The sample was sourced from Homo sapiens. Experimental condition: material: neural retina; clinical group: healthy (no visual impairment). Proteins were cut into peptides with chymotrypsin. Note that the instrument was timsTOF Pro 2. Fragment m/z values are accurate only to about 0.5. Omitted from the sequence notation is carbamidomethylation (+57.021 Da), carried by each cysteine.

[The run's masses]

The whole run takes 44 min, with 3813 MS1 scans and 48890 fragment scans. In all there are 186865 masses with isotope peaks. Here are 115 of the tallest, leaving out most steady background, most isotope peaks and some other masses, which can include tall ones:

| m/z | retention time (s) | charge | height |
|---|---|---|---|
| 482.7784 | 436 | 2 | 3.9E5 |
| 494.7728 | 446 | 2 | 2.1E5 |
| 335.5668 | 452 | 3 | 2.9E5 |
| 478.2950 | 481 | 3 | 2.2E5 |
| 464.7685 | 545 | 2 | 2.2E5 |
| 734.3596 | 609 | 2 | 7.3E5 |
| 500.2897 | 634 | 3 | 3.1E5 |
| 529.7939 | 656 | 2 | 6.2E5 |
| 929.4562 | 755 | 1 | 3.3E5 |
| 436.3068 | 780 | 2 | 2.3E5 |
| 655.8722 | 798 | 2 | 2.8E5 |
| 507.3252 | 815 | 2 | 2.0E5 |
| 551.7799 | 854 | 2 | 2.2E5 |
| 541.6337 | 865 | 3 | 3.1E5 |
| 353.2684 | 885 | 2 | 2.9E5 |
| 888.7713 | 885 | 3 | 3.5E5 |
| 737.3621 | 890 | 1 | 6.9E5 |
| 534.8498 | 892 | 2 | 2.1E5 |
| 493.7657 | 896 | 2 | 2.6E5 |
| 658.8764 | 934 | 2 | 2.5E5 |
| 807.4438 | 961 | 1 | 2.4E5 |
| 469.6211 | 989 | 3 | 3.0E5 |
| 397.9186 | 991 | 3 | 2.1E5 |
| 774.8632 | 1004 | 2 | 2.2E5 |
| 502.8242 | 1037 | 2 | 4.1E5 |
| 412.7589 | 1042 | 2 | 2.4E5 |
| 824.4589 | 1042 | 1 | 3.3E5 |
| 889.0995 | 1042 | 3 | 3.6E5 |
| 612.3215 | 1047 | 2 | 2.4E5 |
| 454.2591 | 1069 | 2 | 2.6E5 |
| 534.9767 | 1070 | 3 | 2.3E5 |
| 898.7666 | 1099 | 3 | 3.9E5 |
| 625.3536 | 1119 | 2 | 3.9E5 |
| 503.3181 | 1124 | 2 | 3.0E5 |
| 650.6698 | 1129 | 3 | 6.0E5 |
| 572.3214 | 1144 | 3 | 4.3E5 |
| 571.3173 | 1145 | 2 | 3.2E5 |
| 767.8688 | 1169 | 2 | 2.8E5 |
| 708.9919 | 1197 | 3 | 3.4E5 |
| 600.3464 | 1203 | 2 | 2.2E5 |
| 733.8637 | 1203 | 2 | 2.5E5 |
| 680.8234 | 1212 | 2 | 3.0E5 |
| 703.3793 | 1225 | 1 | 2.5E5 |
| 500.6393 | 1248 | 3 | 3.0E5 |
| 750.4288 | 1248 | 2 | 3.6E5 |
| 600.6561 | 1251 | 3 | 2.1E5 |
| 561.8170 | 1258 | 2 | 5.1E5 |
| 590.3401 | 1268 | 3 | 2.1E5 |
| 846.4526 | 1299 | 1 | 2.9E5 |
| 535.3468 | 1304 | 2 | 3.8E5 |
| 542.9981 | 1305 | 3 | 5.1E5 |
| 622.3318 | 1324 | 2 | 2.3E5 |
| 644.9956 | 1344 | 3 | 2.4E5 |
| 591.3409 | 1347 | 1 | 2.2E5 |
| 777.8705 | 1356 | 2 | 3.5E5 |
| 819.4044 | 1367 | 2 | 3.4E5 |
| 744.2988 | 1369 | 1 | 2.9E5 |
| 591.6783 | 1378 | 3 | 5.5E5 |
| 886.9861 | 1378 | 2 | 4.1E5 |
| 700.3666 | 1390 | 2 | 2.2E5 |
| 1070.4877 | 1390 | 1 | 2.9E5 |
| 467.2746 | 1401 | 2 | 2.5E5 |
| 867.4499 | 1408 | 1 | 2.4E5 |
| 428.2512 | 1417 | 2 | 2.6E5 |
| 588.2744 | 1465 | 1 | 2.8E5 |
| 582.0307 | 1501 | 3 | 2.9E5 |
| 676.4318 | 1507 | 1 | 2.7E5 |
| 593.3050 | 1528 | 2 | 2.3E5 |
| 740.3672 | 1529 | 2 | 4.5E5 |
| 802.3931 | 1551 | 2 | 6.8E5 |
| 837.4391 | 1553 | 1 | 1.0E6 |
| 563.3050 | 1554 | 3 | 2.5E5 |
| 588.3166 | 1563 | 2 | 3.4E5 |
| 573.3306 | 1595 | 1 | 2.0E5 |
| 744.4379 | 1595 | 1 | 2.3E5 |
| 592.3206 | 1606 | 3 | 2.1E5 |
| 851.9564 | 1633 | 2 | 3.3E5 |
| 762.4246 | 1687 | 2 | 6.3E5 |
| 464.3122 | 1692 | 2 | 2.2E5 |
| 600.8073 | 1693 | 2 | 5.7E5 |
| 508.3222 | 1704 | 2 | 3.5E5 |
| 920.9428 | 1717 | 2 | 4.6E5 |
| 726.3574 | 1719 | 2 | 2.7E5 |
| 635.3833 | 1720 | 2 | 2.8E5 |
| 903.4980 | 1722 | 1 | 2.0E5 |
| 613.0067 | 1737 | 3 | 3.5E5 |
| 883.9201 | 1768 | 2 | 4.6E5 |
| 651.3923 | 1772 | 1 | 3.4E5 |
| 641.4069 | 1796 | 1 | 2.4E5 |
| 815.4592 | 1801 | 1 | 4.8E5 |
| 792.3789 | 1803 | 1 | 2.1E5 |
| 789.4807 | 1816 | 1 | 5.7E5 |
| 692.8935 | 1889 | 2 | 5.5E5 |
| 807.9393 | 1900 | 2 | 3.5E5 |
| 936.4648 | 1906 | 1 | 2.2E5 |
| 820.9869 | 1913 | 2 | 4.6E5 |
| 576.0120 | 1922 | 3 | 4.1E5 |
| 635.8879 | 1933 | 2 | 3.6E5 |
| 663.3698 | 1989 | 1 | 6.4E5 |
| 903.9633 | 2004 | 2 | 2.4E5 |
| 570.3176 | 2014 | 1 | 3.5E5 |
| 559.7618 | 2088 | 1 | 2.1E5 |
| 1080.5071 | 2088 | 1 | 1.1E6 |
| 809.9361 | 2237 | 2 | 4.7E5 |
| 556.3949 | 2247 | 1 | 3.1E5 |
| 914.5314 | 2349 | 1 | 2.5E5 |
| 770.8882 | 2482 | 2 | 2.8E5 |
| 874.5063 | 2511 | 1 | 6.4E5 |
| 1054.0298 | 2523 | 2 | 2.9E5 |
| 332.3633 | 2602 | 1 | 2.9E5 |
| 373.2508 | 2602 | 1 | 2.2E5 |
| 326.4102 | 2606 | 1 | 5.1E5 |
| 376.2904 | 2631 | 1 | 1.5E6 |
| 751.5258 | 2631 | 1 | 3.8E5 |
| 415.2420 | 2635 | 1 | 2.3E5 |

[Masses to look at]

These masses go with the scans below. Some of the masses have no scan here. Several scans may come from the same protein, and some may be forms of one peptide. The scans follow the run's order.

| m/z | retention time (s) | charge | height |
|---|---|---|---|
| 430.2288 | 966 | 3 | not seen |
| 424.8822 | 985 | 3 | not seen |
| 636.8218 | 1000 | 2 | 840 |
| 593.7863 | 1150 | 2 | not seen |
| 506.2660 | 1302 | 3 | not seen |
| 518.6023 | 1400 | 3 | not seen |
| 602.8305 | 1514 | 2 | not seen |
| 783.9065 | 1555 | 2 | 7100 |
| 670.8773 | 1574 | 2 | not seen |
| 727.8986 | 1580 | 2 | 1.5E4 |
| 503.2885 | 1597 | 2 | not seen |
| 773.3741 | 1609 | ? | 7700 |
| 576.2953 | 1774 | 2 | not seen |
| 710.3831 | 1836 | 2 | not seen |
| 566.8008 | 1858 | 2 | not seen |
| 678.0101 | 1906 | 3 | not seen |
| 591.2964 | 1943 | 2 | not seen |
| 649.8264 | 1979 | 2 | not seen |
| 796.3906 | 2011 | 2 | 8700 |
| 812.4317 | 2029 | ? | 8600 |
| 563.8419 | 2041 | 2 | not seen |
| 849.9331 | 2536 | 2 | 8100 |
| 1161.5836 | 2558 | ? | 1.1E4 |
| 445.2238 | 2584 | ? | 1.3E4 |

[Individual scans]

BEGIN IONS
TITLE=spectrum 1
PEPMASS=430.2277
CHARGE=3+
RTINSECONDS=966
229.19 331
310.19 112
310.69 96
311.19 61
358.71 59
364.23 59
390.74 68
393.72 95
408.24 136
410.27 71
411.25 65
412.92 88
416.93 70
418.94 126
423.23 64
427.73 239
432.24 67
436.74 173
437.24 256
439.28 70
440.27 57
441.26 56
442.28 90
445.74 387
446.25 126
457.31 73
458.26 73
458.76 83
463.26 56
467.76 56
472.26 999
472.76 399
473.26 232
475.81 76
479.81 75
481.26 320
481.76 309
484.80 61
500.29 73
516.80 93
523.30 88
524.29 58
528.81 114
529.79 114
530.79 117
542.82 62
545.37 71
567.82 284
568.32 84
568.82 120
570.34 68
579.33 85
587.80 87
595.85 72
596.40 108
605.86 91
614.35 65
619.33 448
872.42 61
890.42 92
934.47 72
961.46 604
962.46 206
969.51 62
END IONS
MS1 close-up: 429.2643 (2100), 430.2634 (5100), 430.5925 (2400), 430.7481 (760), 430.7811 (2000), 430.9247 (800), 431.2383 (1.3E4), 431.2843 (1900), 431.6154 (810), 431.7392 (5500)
Candidates, best first:
1. RHNPGGPSSAVPL: confident, 99%
What each peak is:
472.26: b10-H2O++
961.46: b10
619.33: b6
445.74: b9++
229.19: y2
481.26: b10++
962.46: b10 isotope
436.74: b9-H2O++
408.24: b3
530.79: b11++
310.19: b6++ or y3-H2O
890.42: b9
579.33: b12++
545.37: b5-NH3
872.42: b9-H2O
358.71: b7++

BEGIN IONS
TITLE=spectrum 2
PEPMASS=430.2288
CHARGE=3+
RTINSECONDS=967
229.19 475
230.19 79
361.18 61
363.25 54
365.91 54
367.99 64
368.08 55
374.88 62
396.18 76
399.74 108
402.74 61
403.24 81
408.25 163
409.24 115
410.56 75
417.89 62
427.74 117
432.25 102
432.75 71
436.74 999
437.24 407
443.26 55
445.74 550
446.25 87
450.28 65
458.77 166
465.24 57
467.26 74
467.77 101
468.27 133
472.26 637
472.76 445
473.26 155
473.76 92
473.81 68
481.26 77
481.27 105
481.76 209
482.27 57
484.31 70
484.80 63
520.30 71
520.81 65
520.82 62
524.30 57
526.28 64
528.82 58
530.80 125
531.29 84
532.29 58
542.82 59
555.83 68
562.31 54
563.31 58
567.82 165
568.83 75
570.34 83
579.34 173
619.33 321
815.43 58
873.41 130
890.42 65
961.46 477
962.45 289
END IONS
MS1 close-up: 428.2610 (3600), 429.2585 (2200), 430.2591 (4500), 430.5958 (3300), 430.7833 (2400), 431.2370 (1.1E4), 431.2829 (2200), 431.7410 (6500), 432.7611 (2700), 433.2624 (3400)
Same precursor as scan 1 and at about the same time. The peaks in common include that scan's b6, b9, b9++, b10, b10++, b11++, b12++ and y2.
Candidates, best first:
1. RHNPGGPSSAVPL: confident, 98%
What each peak is:
436.74: b9-H2O++
472.26: b10-H2O++
445.74: b9++
961.46: b10
229.19: y2
619.33: b6
962.45: b10 isotope
579.34: b12++
408.25: b3
468.27: y5-H2O
873.41: b9-NH3
530.80: b11++
481.27: b10++
570.34: b12-H2O++
890.42: b9
562.31: b5

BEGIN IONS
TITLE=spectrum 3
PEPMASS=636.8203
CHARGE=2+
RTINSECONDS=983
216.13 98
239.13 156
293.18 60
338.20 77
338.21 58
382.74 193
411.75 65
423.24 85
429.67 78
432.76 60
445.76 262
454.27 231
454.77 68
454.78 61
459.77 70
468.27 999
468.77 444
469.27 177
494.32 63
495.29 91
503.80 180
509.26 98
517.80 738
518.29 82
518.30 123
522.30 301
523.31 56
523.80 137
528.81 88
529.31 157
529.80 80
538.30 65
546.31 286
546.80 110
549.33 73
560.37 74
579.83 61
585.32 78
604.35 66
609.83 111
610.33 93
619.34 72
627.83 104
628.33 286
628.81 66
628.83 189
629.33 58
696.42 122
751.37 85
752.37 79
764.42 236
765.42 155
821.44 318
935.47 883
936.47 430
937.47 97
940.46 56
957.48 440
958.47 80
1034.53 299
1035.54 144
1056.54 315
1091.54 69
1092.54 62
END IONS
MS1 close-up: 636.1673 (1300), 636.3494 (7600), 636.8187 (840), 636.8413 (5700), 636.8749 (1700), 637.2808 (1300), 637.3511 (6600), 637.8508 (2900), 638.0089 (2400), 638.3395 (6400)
Candidates, best first:
1. RHEVLEGNVGY: confident, 99%
What each peak is:
468.27: b8++
935.47: b8
517.80: b9++
936.47: b8 isotope
821.44: b7
522.30: b4
1034.53: b9
546.31: b10++
764.42: b6
382.74: b6++
239.13: y2
1035.54: b9 isotope
627.83: p-H2O++
509.26: y5
751.37: y7
423.24: b3
338.20: y3
1091.54: b10
494.32: a4
523.31: b4 isotope

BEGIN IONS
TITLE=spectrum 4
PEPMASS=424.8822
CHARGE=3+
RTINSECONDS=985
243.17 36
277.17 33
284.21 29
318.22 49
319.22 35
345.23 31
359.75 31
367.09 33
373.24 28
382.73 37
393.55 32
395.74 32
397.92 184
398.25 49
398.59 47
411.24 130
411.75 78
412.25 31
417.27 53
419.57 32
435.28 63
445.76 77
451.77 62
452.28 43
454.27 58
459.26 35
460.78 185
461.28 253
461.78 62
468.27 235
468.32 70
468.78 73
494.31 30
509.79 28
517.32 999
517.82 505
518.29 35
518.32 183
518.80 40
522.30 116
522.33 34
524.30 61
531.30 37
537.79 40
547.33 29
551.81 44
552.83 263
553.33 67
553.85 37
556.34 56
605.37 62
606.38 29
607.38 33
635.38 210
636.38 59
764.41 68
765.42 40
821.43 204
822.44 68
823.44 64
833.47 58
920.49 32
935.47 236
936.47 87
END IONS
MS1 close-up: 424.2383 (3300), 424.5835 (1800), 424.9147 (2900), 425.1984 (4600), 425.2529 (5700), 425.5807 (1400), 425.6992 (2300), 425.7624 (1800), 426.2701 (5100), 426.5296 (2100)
Same neutral mass as scan 3, in a different charge state and at about the same time. The peaks in common include that scan's b4, b6, b6++, b7, b8, b8++ and b9++.
Candidates, best first:
1. RHEVLEGNVGY: confident, 99%
What each peak is:
517.32: b9++
935.47: b8
468.27: b8++
635.38: b5
821.43: b7
411.24: b7++
522.30: b4
936.47: b8 isotope
764.41: b6
822.44: b7 isotope
636.38: b5 isotope
318.22: b5++
452.28: y4
765.42: b6 isotope
382.73: b6++
277.17: b2-NH3

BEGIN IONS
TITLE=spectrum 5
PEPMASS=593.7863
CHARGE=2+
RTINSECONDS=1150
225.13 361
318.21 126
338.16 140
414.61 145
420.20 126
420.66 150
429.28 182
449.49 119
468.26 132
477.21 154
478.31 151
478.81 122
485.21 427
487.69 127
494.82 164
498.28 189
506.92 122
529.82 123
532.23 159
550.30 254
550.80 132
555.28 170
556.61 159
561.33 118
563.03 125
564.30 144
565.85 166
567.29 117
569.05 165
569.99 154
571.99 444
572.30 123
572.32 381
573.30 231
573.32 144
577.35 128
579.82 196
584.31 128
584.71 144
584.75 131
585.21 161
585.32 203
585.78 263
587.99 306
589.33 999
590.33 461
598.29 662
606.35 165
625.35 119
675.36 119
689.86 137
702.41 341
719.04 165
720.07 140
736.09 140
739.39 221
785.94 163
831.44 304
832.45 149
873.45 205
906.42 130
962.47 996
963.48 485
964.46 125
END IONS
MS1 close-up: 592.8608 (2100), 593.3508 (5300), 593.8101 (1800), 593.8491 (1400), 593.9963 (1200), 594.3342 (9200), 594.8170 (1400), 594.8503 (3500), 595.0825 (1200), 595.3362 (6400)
Candidates, best first:
1. SHMELPGPRY: confident, 99%
What each peak is:
589.33: y5
962.47: y8
598.29: b5
963.48: y8 isotope
590.33: y5 isotope
485.21: b4
572.32: y5-NH3
225.13: b2
702.41: y6
831.44: y7
550.30: y9++
832.45: y7 isotope
584.71: p-H2O++
338.16: y2 or b3-H2O

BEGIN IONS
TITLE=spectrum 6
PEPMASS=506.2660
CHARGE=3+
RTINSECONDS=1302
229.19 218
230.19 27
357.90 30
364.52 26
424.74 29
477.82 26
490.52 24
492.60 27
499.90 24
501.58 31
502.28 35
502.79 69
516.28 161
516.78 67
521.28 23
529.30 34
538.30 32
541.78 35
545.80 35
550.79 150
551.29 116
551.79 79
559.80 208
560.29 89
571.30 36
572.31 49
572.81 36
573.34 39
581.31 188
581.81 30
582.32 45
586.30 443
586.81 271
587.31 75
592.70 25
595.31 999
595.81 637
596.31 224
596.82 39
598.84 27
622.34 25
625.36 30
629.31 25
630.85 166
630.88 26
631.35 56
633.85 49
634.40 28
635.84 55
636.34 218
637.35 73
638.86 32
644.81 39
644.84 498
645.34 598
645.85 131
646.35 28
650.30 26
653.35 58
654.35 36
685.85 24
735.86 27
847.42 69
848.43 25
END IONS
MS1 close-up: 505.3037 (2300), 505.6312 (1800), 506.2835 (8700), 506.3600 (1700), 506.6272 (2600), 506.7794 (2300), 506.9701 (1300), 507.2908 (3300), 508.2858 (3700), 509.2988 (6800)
Against scan 2, the neutral mass is about 228.11 Da heavier. Shifted by that mass, divided by the ion's charge: scan 2's b3 to 636.34 (b5 here), b6 to 847.42 (b8 here), b9++ to 559.80 (b11++ here), b10++ to 595.31 (b12++ here).
Candidates, best first:
1. DLRHNPGGPSSAVPL: confident, 99%
What each peak is:
595.31: b12++
644.84: y13++ or b13++
586.30: b12-H2O++
636.34: b5
229.19: y2 or b2
559.80: b11++
516.28: b10++
550.79: b11-H2O++
637.35: b5 isotope
847.42: b8
848.43: b8 isotope

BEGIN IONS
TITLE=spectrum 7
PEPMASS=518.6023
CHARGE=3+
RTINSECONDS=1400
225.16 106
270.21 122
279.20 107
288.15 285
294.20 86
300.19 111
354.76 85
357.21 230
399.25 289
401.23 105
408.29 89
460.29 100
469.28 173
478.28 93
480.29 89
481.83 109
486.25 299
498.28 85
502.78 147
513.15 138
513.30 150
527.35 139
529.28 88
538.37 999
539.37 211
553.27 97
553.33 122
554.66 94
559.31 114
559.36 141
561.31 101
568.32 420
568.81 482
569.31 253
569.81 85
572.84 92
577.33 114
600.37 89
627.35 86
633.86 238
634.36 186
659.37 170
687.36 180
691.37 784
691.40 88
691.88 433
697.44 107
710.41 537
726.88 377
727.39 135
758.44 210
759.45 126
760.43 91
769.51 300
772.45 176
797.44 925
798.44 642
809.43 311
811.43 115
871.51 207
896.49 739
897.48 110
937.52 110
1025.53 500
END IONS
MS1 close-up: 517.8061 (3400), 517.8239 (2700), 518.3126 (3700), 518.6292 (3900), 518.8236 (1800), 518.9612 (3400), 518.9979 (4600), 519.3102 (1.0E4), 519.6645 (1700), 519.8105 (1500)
Candidates, best first:
1. TADLQEVSGDHRLL: confident, 99%
What each peak is:
538.37: y4
797.44: y7
691.37: y12++
896.49: y8
710.41: y6
1025.53: y9
568.32: b11-H2O++ or y10-H2O++
726.88: y13++
399.25: y7++
288.15: b3
633.86: y11++
539.37: y4 isotope
513.30: y9++
577.33: y10++ or b11++
897.48: y8 isotope
401.23: b4 or y3
529.28: b5

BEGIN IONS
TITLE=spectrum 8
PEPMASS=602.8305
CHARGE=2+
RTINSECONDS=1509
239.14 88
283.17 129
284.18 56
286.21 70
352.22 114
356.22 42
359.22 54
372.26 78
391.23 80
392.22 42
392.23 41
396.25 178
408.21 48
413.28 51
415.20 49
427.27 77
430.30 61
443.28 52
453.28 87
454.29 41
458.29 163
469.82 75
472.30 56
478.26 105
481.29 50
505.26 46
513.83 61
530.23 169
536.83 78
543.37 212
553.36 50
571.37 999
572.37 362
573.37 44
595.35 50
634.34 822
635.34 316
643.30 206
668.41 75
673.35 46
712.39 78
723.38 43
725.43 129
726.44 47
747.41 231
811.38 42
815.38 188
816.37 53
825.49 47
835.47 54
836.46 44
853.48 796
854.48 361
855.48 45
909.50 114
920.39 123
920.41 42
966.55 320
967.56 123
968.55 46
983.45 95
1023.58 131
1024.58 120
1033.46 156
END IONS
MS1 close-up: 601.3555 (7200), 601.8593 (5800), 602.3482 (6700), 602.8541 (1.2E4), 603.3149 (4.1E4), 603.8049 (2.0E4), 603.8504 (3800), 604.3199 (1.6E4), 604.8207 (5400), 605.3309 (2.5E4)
Candidates, best first:
1. KTEVLPGQLGY: confident, 99%
What each peak is:
571.37: b5
634.34: y6
853.48: b8
572.37: b5 isotope
854.48: b8 isotope
966.55: b9
635.34: y6 isotope
747.41: y7
543.37: a5
458.29: b4
1023.58: b10
725.43: b7
967.56: b9 isotope
352.22: y3
239.14: y2
668.41: b6
430.30: a4
359.22: b3
835.47: b8-H2O
553.36: b5-H2O
825.49: a8
726.44: b7 isotope

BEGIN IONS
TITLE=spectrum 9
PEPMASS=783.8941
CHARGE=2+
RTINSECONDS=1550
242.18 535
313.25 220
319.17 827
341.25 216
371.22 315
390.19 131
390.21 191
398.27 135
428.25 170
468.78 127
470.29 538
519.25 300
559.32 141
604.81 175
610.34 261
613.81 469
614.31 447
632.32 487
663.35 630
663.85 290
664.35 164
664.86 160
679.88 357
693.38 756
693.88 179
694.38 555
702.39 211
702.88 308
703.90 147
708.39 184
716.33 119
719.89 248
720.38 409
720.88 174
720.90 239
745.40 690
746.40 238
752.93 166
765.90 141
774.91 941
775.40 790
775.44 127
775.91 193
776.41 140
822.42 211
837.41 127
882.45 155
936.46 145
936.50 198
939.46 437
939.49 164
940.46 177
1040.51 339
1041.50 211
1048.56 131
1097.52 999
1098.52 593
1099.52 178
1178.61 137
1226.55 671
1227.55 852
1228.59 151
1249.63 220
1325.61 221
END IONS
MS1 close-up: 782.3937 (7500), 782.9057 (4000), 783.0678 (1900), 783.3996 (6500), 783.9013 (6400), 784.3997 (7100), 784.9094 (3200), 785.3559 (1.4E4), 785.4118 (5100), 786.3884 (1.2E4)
Candidates, best first:
1. GALVEGTGHLLEAHY: confident, 99%
What each peak is:
1097.52: y10
774.91: p-H2O++
319.17: y2
693.38: b14++
745.40: y6
1226.55: y11
663.35: y12++
1098.52: y10 isotope
470.29: b5
242.18: b3
632.32: y5
613.81: y11++
939.46: y8
1040.51: y9
519.25: y4
610.34: b7-H2O
719.89: y13++
746.40: y6 isotope
1325.61: y12
313.25: a4
341.25: b4
822.42: b9
1041.50: y9 isotope
390.21: y3
882.45: y7
1048.56: b11

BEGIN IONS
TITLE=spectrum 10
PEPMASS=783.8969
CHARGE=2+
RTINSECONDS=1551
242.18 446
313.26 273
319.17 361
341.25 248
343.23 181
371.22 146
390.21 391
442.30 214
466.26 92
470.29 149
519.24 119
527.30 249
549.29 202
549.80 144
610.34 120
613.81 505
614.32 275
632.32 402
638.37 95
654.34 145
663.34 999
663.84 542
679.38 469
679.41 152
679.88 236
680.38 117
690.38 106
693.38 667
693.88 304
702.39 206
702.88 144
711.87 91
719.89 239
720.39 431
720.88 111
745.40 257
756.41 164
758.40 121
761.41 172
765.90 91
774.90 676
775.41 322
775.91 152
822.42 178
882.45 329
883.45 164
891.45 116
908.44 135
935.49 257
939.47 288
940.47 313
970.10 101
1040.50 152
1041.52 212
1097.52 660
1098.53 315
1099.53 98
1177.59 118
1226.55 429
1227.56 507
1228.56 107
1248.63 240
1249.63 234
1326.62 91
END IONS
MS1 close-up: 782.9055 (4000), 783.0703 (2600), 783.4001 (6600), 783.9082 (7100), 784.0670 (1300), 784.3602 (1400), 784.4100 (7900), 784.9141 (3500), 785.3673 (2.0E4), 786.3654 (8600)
The same precursor as scan 9 and at about the same time. Recurring here: scan 9's y7, y8, y9, y10, y11, y11++, y12++ and y13++.
Candidates, best first:
1. GALVEGTGHLLEAHY: confident, 99%
What each peak is:
663.34: y12++
774.90: p-H2O++
693.38: b14++
1097.52: y10
613.81: y11++
242.18: b3
1226.55: y11
632.32: y5
390.21: y3
319.17: y2
882.45: y7
1098.53: y10 isotope
939.47: y8
313.26: a4
745.40: y6
935.49: b10
527.30: b6
341.25: b4
1248.63: b13
719.89: y13++
1249.63: b13 isotope
442.30: a5
549.29: y10++
822.42: b9
883.45: y7 isotope
1040.50: y9
470.29: b5
610.34: b7-H2O
519.24: y4
1177.59: b12

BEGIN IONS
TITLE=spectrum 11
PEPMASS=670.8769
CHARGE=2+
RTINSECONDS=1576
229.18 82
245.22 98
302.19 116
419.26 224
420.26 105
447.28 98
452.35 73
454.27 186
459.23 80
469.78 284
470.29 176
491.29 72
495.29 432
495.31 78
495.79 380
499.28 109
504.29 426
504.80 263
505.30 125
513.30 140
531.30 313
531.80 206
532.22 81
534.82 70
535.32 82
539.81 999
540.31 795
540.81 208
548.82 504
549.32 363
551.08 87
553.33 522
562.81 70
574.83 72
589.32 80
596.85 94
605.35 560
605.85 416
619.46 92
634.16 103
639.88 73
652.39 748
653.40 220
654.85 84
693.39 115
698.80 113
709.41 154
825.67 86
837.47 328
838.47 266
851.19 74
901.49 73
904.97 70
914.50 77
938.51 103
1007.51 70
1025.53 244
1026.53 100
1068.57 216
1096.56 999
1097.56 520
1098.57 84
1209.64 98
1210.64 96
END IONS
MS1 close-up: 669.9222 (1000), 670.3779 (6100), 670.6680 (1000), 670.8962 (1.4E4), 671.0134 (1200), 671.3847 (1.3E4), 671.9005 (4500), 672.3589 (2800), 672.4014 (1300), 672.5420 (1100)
Candidates, best first:
1. ARPEVVGQTSALL: confident, 99%
What each peak is:
1096.56: b11
652.39: b6
605.35: b12++
553.33: b5
1097.56: b11 isotope
548.82: b11++
504.29: y5
837.47: b8
469.78: b9++
1025.53: b10
419.26: b8++
653.40: b6 isotope
1068.57: a11
454.27: b4
709.41: b7
513.30: b10++
938.51: b9
1026.53: b10 isotope
245.22: y2
1209.64: b12
535.32: b5-H2O
1007.51: b10-H2O

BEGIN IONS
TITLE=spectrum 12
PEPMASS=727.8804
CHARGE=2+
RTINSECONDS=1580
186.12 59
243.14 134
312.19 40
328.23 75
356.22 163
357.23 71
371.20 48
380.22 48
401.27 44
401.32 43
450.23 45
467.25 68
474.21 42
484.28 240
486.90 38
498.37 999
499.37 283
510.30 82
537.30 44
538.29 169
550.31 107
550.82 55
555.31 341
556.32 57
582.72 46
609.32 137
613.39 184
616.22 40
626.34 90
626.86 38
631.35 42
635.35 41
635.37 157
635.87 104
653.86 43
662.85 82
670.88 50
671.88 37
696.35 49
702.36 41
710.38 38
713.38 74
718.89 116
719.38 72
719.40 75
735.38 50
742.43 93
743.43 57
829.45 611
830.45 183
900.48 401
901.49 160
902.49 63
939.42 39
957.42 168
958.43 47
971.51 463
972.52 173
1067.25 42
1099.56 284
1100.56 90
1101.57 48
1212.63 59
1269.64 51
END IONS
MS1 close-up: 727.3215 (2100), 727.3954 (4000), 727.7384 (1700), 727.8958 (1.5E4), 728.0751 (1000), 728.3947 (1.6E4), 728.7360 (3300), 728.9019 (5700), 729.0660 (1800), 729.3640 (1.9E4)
Candidates, best first:
1. NAGLQAASEDPRLL: confident, 99%
What each peak is:
498.37: y4
829.45: y7
971.51: y9
900.48: y8
555.31: b6
1099.56: y10
499.37: y4 isotope
484.28: b5
613.39: y5
830.45: y7 isotope
972.52: y9 isotope
538.29: b6-NH3
957.42: b10
356.22: b4
901.49: y8 isotope
635.37: y12++
609.32: b7-NH3
243.14: b3
718.89: p-H2O++
550.31: y10++
742.43: y6
626.34: b7
1100.56: y10 isotope
328.23: a4
713.38: b8
467.25: b5-NH3
186.12: b2
1212.63: y11
743.43: y6 isotope
556.32: b6 isotope
1269.64: y12
670.88: y13++
696.35: b8-NH3
958.43: b10 isotope
537.30: b6-H2O
401.27: y3
939.42: b10-H2O

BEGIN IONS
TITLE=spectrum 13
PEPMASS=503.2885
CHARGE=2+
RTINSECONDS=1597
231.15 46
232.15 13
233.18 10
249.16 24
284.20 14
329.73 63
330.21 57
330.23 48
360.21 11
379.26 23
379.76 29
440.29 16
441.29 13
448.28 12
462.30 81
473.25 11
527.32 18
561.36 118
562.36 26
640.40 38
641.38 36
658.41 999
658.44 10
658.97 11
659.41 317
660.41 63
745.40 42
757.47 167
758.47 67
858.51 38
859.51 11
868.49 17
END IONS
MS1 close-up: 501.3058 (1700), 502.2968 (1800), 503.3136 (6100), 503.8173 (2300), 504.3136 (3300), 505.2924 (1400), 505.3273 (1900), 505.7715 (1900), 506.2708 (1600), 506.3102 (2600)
Candidates, best first:
1. FTVPVSRSL: confident, 98%
What each peak is:
658.41: y6
757.47: y7
561.36: y5
462.30: y4
758.47: y7 isotope
329.73: y6++
330.21: b3-H2O
231.15: b2-H2O
858.51: y8
640.40: y6-H2O
562.36: y5 isotope
249.16: b2
379.26: y7++
859.51: y8 isotope

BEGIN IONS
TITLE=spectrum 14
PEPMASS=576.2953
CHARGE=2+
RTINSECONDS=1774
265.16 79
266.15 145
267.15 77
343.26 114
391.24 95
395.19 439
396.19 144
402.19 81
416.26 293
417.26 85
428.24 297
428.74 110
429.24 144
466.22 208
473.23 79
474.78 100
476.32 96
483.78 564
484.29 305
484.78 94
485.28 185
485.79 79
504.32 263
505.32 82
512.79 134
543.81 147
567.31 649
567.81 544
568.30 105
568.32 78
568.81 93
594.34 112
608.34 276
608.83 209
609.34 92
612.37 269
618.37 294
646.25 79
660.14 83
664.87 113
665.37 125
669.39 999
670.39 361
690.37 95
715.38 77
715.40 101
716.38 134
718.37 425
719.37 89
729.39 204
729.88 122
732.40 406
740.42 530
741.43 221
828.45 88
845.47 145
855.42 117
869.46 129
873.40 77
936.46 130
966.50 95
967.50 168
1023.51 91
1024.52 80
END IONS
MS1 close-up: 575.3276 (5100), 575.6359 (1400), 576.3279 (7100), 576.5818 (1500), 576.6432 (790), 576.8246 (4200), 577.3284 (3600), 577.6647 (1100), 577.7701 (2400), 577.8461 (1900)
Candidates, best first:
1. QGPEAGPVHLF: confident, 99%
What each peak is:
669.39: y6
567.31: p-H2O++
483.78: y9++
740.42: y7
395.19: b4-NH3
718.37: b8-H2O
670.39: y6 isotope
416.26: y3
612.37: y5
741.43: y7 isotope
466.22: b5-NH3
266.15: b3-NH3
396.19: b4-NH3 isotope
869.46: y8
855.42: b9-H2O
966.50: y9
1023.51: y10
417.26: y3 isotope
265.16: b3-H2O
873.40: b9

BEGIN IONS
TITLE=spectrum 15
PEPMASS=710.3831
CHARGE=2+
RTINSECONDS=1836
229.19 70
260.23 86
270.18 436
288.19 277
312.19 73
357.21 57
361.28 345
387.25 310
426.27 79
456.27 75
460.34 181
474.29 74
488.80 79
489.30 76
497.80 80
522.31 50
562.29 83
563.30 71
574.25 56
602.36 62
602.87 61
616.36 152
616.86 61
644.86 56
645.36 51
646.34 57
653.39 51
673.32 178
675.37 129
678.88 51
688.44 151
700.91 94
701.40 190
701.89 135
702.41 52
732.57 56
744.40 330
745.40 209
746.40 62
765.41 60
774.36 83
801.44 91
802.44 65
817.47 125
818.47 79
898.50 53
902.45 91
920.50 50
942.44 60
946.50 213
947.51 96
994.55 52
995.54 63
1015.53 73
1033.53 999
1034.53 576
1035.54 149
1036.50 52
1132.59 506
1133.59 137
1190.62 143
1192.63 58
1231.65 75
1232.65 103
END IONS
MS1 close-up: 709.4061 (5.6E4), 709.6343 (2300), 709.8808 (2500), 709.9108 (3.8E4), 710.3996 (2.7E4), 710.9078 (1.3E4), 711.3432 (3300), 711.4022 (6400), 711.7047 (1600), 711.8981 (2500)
Candidates, best first:
1. STVVSEEDLVTKL: confident, 99%
What each peak is:
1033.53: y9
1034.53: y9 isotope
1132.59: y10
270.18: b3-H2O
361.28: y3
387.25: b4
288.19: b3
946.50: y8
701.40: p-H2O++
460.34: y4
616.36: y11++
688.44: y6
1133.59: y10 isotope
817.47: y7
947.51: y8 isotope
260.23: y2
818.47: y7 isotope
1231.65: y11
456.27: b5-H2O
474.29: b5
1015.53: y9-H2O
942.44: b9-H2O

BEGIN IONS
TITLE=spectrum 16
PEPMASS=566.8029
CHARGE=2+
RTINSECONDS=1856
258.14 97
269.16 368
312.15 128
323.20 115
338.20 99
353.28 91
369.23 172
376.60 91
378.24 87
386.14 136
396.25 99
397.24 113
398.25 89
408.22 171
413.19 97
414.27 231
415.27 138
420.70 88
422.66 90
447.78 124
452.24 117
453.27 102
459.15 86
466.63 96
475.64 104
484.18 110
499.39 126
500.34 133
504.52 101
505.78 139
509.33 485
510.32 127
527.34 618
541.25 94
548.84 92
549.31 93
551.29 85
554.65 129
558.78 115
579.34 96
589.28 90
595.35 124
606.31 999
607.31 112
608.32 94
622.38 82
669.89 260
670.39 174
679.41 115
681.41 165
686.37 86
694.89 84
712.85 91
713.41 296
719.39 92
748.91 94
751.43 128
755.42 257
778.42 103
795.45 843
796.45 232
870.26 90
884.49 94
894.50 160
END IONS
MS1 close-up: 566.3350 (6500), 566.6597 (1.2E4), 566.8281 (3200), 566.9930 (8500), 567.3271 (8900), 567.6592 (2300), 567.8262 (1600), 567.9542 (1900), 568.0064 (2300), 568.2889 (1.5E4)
Candidates, best first:
1. QVSVLPGNVGY: confident, 99%
What each peak is:
606.31: y6
795.45: b8
527.34: b5
509.33: y5
796.45: b8 isotope
414.27: b4
681.41: b7
894.50: b9
452.24: y4
397.24: b4-NH3
607.31: y6 isotope
778.42: b8-NH3
338.20: y3
396.25: b4-H2O
719.39: y7
589.28: y6-NH3

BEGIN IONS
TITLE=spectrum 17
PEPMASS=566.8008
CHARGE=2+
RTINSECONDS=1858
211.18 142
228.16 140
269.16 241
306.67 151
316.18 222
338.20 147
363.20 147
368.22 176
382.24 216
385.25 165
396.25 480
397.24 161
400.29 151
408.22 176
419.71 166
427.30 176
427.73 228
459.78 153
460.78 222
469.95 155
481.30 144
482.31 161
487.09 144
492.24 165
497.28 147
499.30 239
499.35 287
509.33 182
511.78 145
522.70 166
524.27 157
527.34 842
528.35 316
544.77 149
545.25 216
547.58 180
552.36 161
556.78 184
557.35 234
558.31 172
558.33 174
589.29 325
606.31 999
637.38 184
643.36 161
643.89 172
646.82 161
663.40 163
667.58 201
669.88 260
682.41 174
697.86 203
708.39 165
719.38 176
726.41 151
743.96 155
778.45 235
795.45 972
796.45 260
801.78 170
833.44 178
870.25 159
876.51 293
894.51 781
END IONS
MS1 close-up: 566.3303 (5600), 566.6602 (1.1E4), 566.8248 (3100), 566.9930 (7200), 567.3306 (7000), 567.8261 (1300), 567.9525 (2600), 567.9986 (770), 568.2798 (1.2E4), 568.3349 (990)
The same precursor as scan 16 and at about the same time. The peaks in common include that scan's b5, b8, b9, y3, y6 and y7.
Candidates, best first:
1. QVSVLPGNVGY: confident, 99%
What each peak is:
606.31: y6
795.45: b8
527.34: b5
894.51: b9
396.25: b4-H2O
589.29: y6-NH3
528.35: b5 isotope
876.51: b9-H2O
796.45: b8 isotope
778.45: b8-NH3
509.33: y5 or b5-H2O
719.38: y7
492.24: y5-NH3
663.40: b7-H2O
338.20: y3
211.18: b2-NH3
228.16: b2

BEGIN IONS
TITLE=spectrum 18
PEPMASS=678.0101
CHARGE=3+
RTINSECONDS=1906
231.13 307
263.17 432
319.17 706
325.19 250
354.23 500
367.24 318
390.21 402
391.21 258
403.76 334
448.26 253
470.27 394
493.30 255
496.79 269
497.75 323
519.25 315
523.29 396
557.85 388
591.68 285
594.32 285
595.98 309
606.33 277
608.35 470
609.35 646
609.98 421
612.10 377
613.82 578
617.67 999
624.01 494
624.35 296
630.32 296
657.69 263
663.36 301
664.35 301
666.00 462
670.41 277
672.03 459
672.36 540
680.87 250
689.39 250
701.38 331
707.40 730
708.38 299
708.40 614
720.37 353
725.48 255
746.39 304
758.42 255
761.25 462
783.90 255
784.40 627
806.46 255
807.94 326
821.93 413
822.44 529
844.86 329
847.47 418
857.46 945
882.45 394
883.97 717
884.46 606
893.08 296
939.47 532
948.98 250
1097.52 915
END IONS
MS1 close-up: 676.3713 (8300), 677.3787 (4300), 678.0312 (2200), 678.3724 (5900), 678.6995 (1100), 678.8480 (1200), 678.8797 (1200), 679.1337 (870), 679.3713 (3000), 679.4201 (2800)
Relative to scan 10, the neutral mass is about 465.23 Da heavier. The peaks in common include scan 10's y2, y3, y4, y7, y8, y10, y11++ and y12++. Moved by the same mass: scan 10's b3 to 707.40 (b7 here), b4 to 806.46 (b8 here).
Candidates, best first:
1. HQSLGALVEGTGHLLEAHY: confident, 99%
What each peak is:
857.46: b17++
1097.52: y10
707.40: b7
883.97: y17++
319.17: y2
613.82: y11++
672.36: p-H2O+++
939.47: y8
354.23: b7++
821.93: b16++
390.21: y3
523.29: b5
882.45: y7
403.76: b8++
519.25: y4
663.36: y12++
708.38: b7 isotope
594.32: b6
496.79: b10++
783.90: y15++
806.46: b8
448.26: b4-H2O
325.19: a3
689.39: b7-H2O

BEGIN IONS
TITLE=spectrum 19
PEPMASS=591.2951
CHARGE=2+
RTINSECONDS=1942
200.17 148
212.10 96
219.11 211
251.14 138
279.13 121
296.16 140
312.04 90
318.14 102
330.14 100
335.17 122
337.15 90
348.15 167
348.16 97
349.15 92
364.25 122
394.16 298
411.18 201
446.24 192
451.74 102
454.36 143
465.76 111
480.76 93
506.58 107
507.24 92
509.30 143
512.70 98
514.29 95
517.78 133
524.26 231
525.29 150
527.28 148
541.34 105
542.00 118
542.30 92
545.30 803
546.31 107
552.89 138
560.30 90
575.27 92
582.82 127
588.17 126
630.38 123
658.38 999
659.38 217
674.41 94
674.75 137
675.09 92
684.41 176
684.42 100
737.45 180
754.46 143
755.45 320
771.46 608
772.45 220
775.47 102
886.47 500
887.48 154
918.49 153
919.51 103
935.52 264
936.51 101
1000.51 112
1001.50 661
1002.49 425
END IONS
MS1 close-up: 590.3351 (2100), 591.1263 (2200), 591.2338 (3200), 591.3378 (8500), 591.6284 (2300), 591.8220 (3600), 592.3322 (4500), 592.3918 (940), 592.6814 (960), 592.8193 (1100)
Candidates, best first:
1. DMAKVLLDNY: confident, 99%
What each peak is:
658.38: b6
545.30: b5
771.46: b7
886.47: b8
394.16: y3-NH3
935.52: y8
524.26: y4
772.45: b7 isotope
659.38: b6 isotope
219.11: a2
411.18: y3
446.24: b4
887.48: b8 isotope
918.49: y8-NH3
527.28: b5-H2O
754.46: b7-NH3
296.16: y2
279.13: y2-NH3
1000.51: b9
546.31: b5 isotope
919.51: y8-NH3 isotope
318.14: b3
936.51: y8 isotope
507.24: y4-NH3

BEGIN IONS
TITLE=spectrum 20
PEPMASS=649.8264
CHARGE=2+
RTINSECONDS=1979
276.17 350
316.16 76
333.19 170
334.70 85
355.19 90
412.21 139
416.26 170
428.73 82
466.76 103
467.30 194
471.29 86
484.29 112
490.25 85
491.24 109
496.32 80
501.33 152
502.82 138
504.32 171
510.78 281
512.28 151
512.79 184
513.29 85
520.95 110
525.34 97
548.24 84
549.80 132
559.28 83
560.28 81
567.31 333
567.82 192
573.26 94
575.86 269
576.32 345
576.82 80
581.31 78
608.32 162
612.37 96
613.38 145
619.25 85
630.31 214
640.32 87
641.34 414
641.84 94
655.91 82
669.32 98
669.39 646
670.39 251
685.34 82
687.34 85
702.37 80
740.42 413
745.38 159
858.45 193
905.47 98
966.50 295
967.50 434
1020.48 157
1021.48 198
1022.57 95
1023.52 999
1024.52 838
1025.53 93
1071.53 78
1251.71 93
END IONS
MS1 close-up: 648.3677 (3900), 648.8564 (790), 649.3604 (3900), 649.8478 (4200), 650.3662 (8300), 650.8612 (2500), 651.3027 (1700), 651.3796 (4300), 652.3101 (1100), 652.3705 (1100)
Against scan 14, the neutral mass is about 147.06 Da heavier. Shared peaks include scan 14's y3, y5, y6, y7, y9 and y10. Shifted by that mass: scan 14's b9 to 1020.48 (b10 here).
Candidates, best first:
1. FQGPEAGPVHLF: confident, 99%
What each peak is:
1023.52: y10
669.39: y6
740.42: y7
276.17: b2
576.32: y11++
567.31: b11++ or y11-H2O++
966.50: y9
670.39: y6 isotope
630.31: b6
333.19: b3
416.26: y3
1020.48: b10
512.28: y10++
613.38: b6-NH3
412.21: b4-H2O
612.37: y5
687.34: b7
559.28: b5
316.16: b3-NH3

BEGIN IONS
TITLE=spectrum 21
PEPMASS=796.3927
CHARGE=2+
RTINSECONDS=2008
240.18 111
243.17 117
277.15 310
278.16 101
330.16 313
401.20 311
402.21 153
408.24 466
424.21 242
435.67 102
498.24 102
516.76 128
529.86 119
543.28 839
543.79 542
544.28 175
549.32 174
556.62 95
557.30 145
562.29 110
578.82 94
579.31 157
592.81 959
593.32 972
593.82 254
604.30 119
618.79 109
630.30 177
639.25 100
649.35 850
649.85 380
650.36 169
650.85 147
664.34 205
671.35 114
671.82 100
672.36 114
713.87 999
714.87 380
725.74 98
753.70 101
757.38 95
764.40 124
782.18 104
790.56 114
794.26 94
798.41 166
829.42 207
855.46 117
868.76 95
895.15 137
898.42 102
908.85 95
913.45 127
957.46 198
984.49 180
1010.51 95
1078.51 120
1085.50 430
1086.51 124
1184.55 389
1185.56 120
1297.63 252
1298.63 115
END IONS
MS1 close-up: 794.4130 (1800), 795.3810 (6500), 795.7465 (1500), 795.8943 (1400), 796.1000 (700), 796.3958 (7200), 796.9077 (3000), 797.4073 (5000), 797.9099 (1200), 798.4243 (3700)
Candidates, best first:
1. AEEALDKAQEVLEF: confident, 99%
What each peak is:
713.87: b13++
592.81: b11++
649.35: b12++
543.28: b10++
408.24: y3
1085.50: b10
1184.55: b11
330.16: b3
401.20: b4
277.15: y2-H2O
1297.63: b12
764.40: y6
1086.51: b10 isotope
1078.51: y9
1185.56: b11 isotope
1298.63: b12 isotope
757.38: b7

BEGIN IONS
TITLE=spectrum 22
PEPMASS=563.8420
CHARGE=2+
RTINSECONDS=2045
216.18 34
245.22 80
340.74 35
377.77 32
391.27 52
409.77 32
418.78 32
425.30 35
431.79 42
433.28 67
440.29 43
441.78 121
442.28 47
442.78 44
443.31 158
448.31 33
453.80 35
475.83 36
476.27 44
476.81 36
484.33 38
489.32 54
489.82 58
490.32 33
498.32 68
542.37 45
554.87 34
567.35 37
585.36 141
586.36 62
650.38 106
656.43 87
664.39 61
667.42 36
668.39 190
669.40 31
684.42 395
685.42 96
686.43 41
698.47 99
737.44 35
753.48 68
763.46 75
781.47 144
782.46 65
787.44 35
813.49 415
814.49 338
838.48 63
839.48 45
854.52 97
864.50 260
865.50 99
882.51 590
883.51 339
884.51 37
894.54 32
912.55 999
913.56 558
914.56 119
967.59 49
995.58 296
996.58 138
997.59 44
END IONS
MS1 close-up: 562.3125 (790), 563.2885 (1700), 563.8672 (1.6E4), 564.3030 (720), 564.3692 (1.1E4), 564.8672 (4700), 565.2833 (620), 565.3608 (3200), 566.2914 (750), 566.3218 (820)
Candidates, best first:
1. TLVDRVPTLL: confident, 99%
What each peak is:
912.55: y8
882.51: b8
913.56: y8 isotope
813.49: y7
684.42: b6
883.51: b8 isotope
995.58: b9
864.50: b8-H2O
443.31: y4
781.47: b7
585.36: b5
996.58: b9 isotope
441.78: b8++
698.47: y6
854.52: a8
685.42: b6 isotope
656.43: a6
245.22: y2
763.46: b7-H2O
753.48: a7
782.46: b7 isotope
586.36: b5 isotope
967.59: a9
542.37: y5
567.35: b5-H2O
667.42: b6-NH3
425.30: y4-H2O
554.87: p-H2O++
894.54: y8-H2O

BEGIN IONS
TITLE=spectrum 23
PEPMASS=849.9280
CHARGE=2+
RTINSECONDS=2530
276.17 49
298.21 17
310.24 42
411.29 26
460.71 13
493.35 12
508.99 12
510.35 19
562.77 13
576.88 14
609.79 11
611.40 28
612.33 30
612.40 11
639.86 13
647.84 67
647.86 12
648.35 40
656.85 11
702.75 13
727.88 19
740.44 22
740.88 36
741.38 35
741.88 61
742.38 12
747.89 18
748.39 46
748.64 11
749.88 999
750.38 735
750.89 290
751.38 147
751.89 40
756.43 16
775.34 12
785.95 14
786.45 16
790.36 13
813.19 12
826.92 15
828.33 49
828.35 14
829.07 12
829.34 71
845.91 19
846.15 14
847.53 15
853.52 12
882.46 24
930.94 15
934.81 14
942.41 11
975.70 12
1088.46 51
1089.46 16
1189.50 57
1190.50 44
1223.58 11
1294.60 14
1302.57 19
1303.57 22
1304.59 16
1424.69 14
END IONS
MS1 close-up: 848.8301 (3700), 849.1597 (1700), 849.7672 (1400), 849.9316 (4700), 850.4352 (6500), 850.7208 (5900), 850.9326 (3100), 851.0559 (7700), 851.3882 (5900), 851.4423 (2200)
Candidates, best first:
1. TVPVLTFIDNHGEAW: confident, 99%
What each peak is:
749.88: y13++
647.84: b12++
1189.50: y10
1088.46: y9
276.17: y2
828.33: y7
1190.50: y10 isotope
740.88: y13-H2O++
611.40: b6
740.44: b7-H2O
1089.46: y9 isotope

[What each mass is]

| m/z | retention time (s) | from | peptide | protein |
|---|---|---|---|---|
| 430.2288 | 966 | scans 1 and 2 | RHNPGGPSSAVPL | RBP3 |
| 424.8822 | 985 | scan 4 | RHEVLEGNVGY | RBP3 |
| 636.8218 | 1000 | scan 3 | RHEVLEGNVGY | RBP3 |
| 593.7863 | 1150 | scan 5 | SHMELPGPRY | RBP3 |
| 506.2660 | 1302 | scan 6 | DLRHNPGGPSSAVPL | RBP3 |
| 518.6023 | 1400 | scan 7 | TADLQEVSGDHRLL | RBP3 |
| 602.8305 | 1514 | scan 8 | KTEVLPGQLGY | RBP3 |
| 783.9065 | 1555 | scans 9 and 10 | GALVEGTGHLLEAHY | RBP3 |
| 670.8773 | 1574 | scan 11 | ARPEVVGQTSALL | RBP3 |
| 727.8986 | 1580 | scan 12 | NAGLQAASEDPRLL | RBP3 |
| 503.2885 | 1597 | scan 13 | FTVPVSRSL | RBP3 |
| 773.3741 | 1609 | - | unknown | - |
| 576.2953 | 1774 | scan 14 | QGPEAGPVHLF | RBP3 |
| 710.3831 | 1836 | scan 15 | STVVSEEDLVTKL | RBP3 |
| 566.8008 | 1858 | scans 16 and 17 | QVSVLPGNVGY | RBP3 |
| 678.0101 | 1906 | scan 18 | HQSLGALVEGTGHLLEAHY | RBP3 |
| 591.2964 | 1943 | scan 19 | DMAKVLLDNY | RBP3 |
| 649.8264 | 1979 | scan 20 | FQGPEAGPVHLF | RBP3 |
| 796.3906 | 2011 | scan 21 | AEEALDKAQEVLEF | RBP3 |
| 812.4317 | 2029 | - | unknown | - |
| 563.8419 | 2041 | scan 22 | TLVDRVPTLL | RBP3 |
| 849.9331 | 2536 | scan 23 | TVPVLTFIDNHGEAW | RBP3 |
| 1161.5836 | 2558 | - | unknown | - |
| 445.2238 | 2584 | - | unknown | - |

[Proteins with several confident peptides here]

- Scans 1, 2, 3, 4, 5, 6, 7, 8, 9, 10, 11, 12, 13, 14, 15, 16, 17, 18, 19, 20, 21, 22 and 23: 19 peptides of Retinol-binding protein 3 (RBP3, P10745). These scans cover residues 30-39, 122-132, 278-286, 342-351, 360-386, 431-441, 477-491, 496-507, 522-531, 592-606, 619-664, 687-700 and 735-745 of its 1247 residues.